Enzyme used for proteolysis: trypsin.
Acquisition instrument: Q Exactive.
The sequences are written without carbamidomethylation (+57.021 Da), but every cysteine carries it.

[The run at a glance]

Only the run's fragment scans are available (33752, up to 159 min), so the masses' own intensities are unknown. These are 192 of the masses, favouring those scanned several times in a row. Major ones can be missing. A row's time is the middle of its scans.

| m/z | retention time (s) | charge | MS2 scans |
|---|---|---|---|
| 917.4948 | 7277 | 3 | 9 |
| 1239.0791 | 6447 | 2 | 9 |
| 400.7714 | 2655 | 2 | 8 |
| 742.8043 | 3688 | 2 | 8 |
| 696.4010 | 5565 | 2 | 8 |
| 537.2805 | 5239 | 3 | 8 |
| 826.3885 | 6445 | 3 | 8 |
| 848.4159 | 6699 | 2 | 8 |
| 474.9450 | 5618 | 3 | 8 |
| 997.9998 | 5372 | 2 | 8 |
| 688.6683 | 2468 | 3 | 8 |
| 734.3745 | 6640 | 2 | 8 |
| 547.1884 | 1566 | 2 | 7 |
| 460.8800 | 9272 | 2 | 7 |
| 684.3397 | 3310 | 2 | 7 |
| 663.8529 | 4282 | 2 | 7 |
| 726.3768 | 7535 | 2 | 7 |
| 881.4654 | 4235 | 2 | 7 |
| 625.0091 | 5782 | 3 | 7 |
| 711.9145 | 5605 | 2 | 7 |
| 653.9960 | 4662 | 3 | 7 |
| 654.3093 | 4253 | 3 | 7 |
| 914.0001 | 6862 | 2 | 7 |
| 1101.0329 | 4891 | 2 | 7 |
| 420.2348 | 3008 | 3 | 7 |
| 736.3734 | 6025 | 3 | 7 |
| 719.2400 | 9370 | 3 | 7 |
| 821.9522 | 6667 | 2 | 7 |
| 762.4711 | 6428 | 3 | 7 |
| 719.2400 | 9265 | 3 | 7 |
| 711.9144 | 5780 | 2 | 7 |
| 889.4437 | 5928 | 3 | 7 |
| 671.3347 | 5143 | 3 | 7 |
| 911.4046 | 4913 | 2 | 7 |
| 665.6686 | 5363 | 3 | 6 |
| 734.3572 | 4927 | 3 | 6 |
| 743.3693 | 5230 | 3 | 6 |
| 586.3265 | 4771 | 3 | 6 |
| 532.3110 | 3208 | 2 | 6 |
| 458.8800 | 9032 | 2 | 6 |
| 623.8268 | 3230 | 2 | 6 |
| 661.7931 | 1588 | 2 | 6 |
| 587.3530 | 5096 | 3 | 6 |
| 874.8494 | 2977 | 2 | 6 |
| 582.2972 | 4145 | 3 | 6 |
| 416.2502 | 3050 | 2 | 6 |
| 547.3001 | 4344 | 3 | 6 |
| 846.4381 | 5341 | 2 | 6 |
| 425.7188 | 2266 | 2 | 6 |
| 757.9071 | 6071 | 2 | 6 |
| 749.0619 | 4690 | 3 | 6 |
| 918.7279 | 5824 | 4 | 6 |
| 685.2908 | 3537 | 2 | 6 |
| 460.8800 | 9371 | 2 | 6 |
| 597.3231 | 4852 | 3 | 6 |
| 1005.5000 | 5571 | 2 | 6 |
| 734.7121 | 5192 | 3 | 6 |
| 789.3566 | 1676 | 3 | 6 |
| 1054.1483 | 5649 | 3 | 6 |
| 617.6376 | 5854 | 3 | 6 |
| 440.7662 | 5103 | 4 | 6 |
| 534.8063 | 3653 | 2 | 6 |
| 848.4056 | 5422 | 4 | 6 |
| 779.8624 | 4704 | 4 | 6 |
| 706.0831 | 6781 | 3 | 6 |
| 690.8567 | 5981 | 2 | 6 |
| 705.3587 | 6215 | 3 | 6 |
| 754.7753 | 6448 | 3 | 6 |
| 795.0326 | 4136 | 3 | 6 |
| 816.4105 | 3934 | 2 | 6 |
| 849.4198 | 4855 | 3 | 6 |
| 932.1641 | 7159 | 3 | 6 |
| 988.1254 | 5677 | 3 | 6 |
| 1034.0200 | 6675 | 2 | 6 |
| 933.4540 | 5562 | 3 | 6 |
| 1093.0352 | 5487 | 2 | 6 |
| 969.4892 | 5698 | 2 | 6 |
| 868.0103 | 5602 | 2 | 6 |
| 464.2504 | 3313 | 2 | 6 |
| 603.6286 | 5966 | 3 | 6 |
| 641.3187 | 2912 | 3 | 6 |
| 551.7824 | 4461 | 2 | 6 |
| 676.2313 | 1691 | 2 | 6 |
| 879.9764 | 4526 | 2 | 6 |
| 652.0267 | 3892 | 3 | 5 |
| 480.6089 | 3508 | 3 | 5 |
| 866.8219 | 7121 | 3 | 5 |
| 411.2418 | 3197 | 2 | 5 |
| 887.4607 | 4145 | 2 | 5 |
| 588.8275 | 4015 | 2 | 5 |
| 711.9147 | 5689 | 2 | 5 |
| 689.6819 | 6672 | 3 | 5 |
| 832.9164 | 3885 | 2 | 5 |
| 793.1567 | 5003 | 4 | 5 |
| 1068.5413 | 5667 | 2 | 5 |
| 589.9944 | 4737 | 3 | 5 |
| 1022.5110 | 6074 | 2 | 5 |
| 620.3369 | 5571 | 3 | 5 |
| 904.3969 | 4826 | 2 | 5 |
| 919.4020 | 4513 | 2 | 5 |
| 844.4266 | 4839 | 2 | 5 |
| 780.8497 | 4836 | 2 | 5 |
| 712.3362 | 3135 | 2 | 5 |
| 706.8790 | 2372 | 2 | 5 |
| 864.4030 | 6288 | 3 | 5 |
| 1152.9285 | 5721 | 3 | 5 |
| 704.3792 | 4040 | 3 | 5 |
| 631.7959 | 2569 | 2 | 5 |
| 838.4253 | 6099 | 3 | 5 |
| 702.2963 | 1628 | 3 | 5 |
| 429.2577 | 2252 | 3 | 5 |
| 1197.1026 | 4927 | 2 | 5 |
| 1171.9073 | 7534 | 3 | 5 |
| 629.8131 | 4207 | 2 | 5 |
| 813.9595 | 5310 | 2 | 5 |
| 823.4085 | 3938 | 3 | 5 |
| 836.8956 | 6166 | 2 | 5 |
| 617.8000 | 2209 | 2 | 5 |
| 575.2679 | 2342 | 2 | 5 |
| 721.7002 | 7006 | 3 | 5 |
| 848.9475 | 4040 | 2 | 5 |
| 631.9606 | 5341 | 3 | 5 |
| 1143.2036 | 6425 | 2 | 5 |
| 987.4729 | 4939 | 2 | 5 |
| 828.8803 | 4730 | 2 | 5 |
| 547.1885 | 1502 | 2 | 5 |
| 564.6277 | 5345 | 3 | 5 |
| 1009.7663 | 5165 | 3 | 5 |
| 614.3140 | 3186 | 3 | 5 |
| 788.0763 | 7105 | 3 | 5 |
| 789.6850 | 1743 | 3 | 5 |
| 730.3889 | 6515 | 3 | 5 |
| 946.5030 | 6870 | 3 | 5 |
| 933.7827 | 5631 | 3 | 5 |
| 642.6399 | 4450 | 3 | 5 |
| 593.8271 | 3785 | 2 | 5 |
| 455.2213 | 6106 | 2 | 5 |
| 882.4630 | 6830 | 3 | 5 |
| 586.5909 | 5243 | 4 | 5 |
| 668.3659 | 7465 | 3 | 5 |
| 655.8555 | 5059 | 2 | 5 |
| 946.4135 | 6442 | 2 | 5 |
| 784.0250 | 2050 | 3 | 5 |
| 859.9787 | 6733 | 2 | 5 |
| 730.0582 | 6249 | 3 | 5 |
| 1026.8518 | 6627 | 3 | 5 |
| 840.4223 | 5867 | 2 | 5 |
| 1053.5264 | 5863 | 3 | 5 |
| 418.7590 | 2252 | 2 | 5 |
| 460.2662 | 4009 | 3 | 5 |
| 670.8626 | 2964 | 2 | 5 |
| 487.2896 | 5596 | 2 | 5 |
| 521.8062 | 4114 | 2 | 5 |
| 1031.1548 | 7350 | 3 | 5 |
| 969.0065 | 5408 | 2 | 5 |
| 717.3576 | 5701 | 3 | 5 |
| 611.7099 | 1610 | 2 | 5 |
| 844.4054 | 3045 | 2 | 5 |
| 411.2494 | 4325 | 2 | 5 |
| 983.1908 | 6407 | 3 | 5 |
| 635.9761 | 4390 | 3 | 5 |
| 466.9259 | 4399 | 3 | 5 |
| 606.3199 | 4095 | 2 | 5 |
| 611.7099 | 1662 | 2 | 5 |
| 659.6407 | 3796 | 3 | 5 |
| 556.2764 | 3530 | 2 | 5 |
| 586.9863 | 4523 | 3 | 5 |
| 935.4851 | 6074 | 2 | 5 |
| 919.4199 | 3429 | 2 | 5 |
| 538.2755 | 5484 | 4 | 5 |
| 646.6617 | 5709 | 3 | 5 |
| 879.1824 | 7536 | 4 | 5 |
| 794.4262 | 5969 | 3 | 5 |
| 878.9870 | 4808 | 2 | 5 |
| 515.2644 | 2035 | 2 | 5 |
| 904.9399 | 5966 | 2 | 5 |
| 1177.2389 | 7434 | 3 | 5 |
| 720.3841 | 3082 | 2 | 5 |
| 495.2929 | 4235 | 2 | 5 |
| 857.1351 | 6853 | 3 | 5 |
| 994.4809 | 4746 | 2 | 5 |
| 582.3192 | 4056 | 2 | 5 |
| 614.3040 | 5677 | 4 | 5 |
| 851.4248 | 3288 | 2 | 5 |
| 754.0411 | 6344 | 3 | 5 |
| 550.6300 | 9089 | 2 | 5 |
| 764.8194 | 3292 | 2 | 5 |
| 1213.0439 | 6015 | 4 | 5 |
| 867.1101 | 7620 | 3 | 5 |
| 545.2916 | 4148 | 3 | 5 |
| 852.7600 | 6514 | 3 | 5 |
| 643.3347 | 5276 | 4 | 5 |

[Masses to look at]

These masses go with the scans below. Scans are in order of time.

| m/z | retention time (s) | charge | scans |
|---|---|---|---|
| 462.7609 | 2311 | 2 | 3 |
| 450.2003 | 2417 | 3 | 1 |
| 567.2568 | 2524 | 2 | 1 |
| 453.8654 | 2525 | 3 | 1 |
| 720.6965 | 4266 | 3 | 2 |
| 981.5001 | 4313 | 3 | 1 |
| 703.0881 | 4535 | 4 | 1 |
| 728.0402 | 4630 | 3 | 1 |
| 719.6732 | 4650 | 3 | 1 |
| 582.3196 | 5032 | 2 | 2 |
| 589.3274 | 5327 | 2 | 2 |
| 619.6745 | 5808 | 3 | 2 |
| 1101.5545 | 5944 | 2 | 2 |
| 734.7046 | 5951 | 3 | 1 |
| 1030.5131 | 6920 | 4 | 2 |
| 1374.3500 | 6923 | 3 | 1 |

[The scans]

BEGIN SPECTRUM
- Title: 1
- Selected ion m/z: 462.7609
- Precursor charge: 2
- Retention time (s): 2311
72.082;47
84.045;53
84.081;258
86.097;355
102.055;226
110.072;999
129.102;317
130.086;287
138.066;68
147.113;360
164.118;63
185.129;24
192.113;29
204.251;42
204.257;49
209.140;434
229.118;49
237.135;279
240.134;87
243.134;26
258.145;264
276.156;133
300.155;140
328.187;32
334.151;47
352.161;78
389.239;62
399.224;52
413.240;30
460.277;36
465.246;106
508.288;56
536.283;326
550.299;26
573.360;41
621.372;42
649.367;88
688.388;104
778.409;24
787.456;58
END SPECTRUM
Best hit: HVDLAIEK
Probability correct: 0.99
Ions assigned: y1 147.113, y2 276.156, y3 389.239, y4 460.277, y5 573.360, y6 688.388, y7 787.456, b2 237.135, b3 352.161, b4 465.246, b5 536.283, b6 649.367, b7 778.409, y1-H2O 129.102, y1-NH3 130.086, y2-H2O 258.145, b3-H2O 334.151, a2 209.140, a5 508.288, a6 621.372, internal-LA 185.129, internal-DL 229.118, internal-IE 243.134, internal-DLA 300.155, internal-VDL 328.187, internal-VDLA 399.224, internal-DLAI 413.240, Imm-V 72.082, Imm-E-H2O 84.045, Imm-K-NH3 84.081, Imm-L/I 86.097, Imm-E 102.055, Imm-H 110.072

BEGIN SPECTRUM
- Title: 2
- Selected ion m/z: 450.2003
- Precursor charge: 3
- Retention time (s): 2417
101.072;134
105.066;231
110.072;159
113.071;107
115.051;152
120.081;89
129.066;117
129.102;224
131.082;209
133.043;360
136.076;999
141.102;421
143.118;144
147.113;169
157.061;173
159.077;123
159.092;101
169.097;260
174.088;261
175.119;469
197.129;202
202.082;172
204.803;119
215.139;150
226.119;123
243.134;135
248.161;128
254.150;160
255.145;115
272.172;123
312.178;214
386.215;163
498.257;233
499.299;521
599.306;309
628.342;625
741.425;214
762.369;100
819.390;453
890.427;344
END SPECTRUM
Best hit: NSCPAGYTWHR
Probability correct: 0.99
Ions assigned: y1 175.119, y2 312.178, y3 498.257, y4 599.306, y5 762.369, y6 819.390, y7 890.427, b2 202.082, a2 174.088, internal-AG-CO 101.072, internal-AG 129.066, internal-PA-CO 141.102, internal-PA 169.097, internal-PAG 226.119, Imm-H 110.072, Imm-C(cam) 133.043, Imm-Y 136.076, Imm-W 159.092

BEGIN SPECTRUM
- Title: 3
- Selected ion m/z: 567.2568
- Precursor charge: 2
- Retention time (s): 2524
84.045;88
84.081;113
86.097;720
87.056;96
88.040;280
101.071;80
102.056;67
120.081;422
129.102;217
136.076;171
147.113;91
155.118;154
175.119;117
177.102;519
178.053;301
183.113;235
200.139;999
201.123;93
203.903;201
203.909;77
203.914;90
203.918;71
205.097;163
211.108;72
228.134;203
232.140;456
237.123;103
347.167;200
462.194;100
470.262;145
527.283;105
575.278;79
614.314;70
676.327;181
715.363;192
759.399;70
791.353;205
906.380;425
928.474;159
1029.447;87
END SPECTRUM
Best hit: NLDDTIDDGR
Probability correct: 0.99
Ions assigned: y1 175.119, y2 232.140, y3 347.167, y4 462.194, y5 575.278, y6 676.327, y7 791.353, y8 906.380, b2 228.134, b2-NH3 211.108, a1 87.056, a2 200.139, Imm-L/I 86.097, Imm-D 88.040

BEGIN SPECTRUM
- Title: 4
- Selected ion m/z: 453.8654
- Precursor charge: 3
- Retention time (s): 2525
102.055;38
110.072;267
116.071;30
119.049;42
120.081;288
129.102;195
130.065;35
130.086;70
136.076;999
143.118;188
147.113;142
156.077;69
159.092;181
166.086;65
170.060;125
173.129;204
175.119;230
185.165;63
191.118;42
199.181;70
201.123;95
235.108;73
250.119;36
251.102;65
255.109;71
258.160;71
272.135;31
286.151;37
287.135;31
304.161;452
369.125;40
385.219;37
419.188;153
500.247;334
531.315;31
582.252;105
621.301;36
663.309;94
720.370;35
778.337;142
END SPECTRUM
Best hit: DRLDYDYDER
Probability correct: 0.99
Ions assigned: y1 175.119, y2 304.161, y3 419.188, y4 582.252, b2 272.135, b3 385.219, b4 500.247, b5 663.309, b6 778.337, y2-H2O 286.151, y2-NH3 287.135, b2-NH3 255.109, Imm-E 102.055, Imm-Y 136.076

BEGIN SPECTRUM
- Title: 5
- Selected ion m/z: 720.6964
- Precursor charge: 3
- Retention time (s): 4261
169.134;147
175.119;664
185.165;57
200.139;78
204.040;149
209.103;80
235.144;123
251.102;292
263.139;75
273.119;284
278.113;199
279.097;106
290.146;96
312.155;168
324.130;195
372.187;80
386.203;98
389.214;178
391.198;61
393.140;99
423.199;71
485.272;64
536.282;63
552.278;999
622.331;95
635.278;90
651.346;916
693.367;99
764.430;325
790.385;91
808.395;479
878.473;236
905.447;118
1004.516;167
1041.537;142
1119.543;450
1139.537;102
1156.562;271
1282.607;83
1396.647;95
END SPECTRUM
Best hit: SGQLVHADPVDYNLVYVDR
Probability correct: 0.99
Ions assigned: y1 175.119, y2 290.146, y3 389.214, y4 552.278, y5 651.346, y6 764.430, y7 878.473, y8 1041.537, y9 1156.562, b3 273.119, b4 386.203, b5 485.272, b6 622.331, b7 693.367, b8 808.395, b9 905.447, b10 1004.516, b11 1119.543, b12 1282.607, b13 1396.647, y3-NH3 372.187, y9-NH3 1139.537, b8-H2O 790.385, internal-HA 209.103, internal-VY-CO 235.144, internal-DY-CO 251.102, internal-VY 263.139, internal-YN 278.113, internal-DY 279.097, internal-DPV 312.155, internal-HAD 324.130, internal-YNL 391.198, internal-DYN 393.140, internal-VHAD 423.199

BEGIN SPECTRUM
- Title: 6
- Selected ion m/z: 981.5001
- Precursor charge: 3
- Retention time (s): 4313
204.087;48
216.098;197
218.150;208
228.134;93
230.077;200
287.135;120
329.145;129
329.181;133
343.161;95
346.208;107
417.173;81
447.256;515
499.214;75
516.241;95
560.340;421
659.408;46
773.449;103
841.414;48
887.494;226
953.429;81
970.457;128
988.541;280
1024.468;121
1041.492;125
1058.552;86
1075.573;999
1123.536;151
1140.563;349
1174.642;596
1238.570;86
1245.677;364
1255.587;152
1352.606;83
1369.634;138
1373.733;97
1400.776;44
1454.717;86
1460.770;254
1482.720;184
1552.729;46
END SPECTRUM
Best hit: QADLERQEAVDNLSQAVSTNNVLTQAK
Probability correct: 0.99
Ions assigned: y2 218.150, y3 346.208, y4 447.256, y5 560.340, y6 659.408, y7 773.449, y8 887.494, y9 988.541, y10 1075.573, y11 1174.642, y12 1245.677, y13 1373.733, y14 1460.770, b7 841.414, b8 970.457, b9 1041.492, b10 1140.563, b11 1255.587, b12 1369.634, b13 1482.720, y3-NH3 329.181, y10-NH3 1058.552, b8-NH3 953.429, b9-NH3 1024.468, b10-NH3 1123.536, b11-NH3 1238.570, b12-NH3 1352.606, b14-NH3 1552.729, a3 287.135, a13 1454.717, internal-SQ 216.098, internal-NL 228.134, internal-DN 230.077, internal-QEA 329.145, internal-DNL 343.161, internal-STNN 417.173

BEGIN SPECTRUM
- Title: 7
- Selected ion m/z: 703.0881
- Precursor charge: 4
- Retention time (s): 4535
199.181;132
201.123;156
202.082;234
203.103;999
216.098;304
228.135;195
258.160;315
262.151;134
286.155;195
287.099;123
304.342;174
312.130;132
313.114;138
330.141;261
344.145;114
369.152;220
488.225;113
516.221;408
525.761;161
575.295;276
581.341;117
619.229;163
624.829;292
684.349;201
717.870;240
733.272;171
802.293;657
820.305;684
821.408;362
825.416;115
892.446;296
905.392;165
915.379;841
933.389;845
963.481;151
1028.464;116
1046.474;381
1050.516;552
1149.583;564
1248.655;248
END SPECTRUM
Best hit: unknown

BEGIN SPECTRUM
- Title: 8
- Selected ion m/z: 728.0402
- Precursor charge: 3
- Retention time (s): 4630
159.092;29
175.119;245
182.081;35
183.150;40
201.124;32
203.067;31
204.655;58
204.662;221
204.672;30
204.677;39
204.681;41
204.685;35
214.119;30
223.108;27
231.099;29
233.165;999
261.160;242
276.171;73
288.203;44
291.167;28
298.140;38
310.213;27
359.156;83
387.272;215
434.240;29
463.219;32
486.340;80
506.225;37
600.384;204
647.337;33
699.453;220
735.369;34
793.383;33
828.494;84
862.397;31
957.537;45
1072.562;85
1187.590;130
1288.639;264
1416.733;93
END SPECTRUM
Best hit: FLSDVGFKTDDEEVNVVIR
Probability correct: 0.99
Ions assigned: y1 175.119, y2 288.203, y3 387.272, y4 486.340, y5 600.384, y6 699.453, y7 828.494, y8 957.537, y9 1072.562, y10 1187.590, y11 1288.639, y12 1416.733, b2 261.160, b4 463.219, a2 233.165, internal-LS 201.124, internal-SD 203.067, internal-VN 214.119, internal-FK 276.171, internal-SDVG 359.156, internal-GFKT 434.240

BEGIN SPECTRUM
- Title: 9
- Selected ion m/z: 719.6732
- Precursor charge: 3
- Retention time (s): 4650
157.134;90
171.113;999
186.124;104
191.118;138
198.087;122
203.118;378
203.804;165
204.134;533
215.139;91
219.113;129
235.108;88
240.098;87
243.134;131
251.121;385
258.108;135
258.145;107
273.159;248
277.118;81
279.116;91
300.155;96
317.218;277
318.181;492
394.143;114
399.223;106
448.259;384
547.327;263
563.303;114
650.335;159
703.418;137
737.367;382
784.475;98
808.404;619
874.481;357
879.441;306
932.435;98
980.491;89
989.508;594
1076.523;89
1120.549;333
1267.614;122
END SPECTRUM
Best hit: VALDFEQEMNTAASSSSLEK
Probability correct: 0.90
Ions assigned: y5 563.303, y6 650.335, y7 737.367, y8 808.404, y9 879.441, y10 980.491, b2 171.113, b4 399.223, b8 932.435, y2-H2O 258.145, y11-H2O 1076.523, internal-ALD 300.155

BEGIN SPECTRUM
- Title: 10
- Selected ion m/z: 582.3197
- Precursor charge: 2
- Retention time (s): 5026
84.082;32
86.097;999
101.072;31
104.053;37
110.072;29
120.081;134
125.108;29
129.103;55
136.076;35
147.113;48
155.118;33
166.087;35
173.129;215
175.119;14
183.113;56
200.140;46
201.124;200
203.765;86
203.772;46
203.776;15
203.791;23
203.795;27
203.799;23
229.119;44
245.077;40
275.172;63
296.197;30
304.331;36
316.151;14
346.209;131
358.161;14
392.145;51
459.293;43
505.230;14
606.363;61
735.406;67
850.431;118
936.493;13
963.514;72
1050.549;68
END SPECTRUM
Best hit: LSLDEFIAGAK
Probability correct: 0.99
Ions assigned: y1 147.113, y3 275.172, y4 346.209, y5 459.293, y6 606.363, y7 735.406, y8 850.431, y9 963.514, y10 1050.549, b2 201.124, y1-H2O 129.103, y2-H2O 200.140, b2-H2O 183.113, b3-H2O 296.197, a2 173.129, internal-LD 229.119, internal-DE 245.077, internal-SLD 316.151, internal-LDE 358.161, internal-DEF 392.145, internal-LDEF 505.230, Imm-K-NH3 84.082, Imm-L/I 86.097, Imm-F 120.081

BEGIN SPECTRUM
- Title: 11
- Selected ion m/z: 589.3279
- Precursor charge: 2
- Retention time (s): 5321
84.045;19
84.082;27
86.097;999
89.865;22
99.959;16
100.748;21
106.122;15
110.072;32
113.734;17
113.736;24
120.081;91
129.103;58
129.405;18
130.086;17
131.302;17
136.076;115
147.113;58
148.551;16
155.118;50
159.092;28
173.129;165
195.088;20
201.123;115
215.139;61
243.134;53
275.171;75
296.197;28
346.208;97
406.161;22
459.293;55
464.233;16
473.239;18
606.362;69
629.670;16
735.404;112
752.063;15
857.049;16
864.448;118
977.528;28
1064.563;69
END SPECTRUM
Best hit: unidentified

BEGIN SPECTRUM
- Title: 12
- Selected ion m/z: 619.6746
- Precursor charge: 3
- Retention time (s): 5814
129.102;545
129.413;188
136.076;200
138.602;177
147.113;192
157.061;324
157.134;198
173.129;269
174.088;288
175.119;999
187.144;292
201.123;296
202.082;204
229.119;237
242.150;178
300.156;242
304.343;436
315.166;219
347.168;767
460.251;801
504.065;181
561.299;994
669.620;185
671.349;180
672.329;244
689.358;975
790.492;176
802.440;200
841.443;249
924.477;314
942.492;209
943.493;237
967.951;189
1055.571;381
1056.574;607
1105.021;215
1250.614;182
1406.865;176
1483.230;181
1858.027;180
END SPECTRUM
Best hit: LDEDRLVTLLQTLGDR
Probability correct: 0.99
Ions assigned: y1 175.119, y3 347.168, y3^2+ 174.088, y4 460.251, y5 561.299, y6 689.358, y7 802.440, b2 229.119, b7 841.443, b8 942.492, b9 1055.571, y6-H2O 671.349, y6-NH3 672.329, b8-H2O 924.477, a2 201.123, internal-LQ 242.150, b8 13C 943.493

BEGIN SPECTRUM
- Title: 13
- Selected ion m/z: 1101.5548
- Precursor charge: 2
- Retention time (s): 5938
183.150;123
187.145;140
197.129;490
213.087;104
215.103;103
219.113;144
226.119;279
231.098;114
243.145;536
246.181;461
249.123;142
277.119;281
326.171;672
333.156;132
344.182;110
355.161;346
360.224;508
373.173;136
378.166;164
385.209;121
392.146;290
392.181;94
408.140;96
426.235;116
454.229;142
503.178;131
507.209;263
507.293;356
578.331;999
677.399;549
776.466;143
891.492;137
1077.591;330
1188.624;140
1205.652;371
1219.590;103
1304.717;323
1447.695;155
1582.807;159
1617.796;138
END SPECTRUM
Best hit: ITEFEDYVQSVDVVAFNKV
Probability correct: 0.99
Ions assigned: y2 246.181, y3 360.224, y4 507.293, y5 578.331, y6 677.399, y7 776.466, y8 891.492, y10 1077.591, y11 1205.652, y12 1304.717, y14 1582.807, b3 344.182, y11-NH3 1188.624, b2-H2O 197.129, b3-H2O 326.171, a2 187.145, internal-TE-H2O 213.087, internal-VD 215.103, internal-AF 219.113, internal-TE 231.098, internal-NK 243.145, internal-EF-CO 249.123, internal-EF 277.119, internal-AFN 333.156, internal-TEF 378.166, internal-DVVA 385.209, internal-FED 392.146, internal-EDY 408.140, internal-TEFE 507.209

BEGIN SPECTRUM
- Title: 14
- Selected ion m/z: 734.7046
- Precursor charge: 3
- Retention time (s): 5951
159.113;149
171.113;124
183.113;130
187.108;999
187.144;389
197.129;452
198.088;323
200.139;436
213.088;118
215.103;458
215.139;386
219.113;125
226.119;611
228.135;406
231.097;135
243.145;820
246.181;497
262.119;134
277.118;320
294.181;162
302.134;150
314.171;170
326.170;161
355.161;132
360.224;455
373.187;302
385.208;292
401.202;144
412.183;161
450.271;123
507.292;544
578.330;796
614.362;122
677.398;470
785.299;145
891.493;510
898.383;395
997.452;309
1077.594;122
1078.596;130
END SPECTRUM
The same neutral mass as scan 13, in a different charge state and at about the same time. Shared peaks include that scan's y2, y3, y4, y5, y6, y8 and y10.
Best hit: ITEFEDYVQSVDVVAFNKV
Probability correct: 0.99
Ions assigned: y2 246.181, y3 360.224, y4 507.292, y5 578.330, y6 677.398, y8 891.493, y10 1077.594, b2 215.139, b7 898.383, b8 997.452, b2-H2O 197.129, b3-H2O 326.170, a2 187.144, internal-SV-CO 159.113, internal-VA 171.113, internal-SV 187.108, internal-VQ-CO 200.139, internal-TE-H2O 213.088, internal-VD 215.103, internal-AF 219.113, internal-VQ 228.135, internal-TE 231.097, internal-NK 243.145, internal-FN 262.119, internal-EF 277.118, internal-SVD 302.134, internal-VDV 314.171, internal-DVVA 385.208, internal-SVDV 401.202, y10 13C 1078.596

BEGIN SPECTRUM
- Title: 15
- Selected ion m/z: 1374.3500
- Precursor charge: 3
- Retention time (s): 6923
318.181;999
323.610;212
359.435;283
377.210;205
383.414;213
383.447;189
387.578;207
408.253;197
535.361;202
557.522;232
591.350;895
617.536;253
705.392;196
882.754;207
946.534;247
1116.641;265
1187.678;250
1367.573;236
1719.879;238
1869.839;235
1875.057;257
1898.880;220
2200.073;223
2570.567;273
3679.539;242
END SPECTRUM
Best hit: GFLAYTEDQVVSSDFISDTHSSVFDALAGIQLNPTFVK with an M+2 precursor
Probability correct: 0.60
Ions assigned: y5 591.350, y6 705.392, y8 946.534, y10 1116.641, y11 1187.678, b3 318.181

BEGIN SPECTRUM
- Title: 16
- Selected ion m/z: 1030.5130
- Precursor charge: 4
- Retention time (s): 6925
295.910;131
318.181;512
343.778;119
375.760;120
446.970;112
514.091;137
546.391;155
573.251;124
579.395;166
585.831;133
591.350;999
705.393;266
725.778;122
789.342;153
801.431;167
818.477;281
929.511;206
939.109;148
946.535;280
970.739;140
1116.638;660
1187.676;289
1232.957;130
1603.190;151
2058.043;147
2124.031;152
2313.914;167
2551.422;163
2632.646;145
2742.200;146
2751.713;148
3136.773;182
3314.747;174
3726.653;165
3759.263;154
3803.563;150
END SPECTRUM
Best hit: GFLAYTEDQVVSSDFISDTHSSVFDALAGIQLNPTFVK
Probability correct: 0.60
Ions assigned: y5 591.350, y6 705.393, y7 818.477, y8 946.535, y10 1116.638, y11 1187.676, b3 318.181, y8-NH3 929.511, y11-NH3^2+ 585.831

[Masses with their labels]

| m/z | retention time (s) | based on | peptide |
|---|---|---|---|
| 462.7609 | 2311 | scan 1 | HVDLAIEK |
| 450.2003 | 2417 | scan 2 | NSCPAGYTWHR |
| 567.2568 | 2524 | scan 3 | NLDDTIDDGR |
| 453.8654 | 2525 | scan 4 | DRLDYDYDER |
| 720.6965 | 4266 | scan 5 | SGQLVHADPVDYNLVYVDR |
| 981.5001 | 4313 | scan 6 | QADLERQEAVDNLSQAVSTNNVLTQAK |
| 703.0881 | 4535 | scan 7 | not assigned |
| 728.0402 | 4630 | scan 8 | FLSDVGFKTDDEEVNVVIR |
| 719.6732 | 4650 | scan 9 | VALDFEQEMNTAASSSSLEK |
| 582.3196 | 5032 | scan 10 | LSLDEFIAGAK |
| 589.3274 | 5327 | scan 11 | not assigned |
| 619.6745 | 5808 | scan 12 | LDEDRLVTLLQTLGDR |
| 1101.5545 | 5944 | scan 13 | ITEFEDYVQSVDVVAFNKV |
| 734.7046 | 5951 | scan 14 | ITEFEDYVQSVDVVAFNKV |
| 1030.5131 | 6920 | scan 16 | GFLAYTEDQVVSSDFISDTHSSVFDALAGIQLNPTFVK (uncertain) |
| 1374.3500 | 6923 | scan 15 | GFLAYTEDQVVSSDFISDTHSSVFDALAGIQLNPTFVK with an M+2 precursor (uncertain) |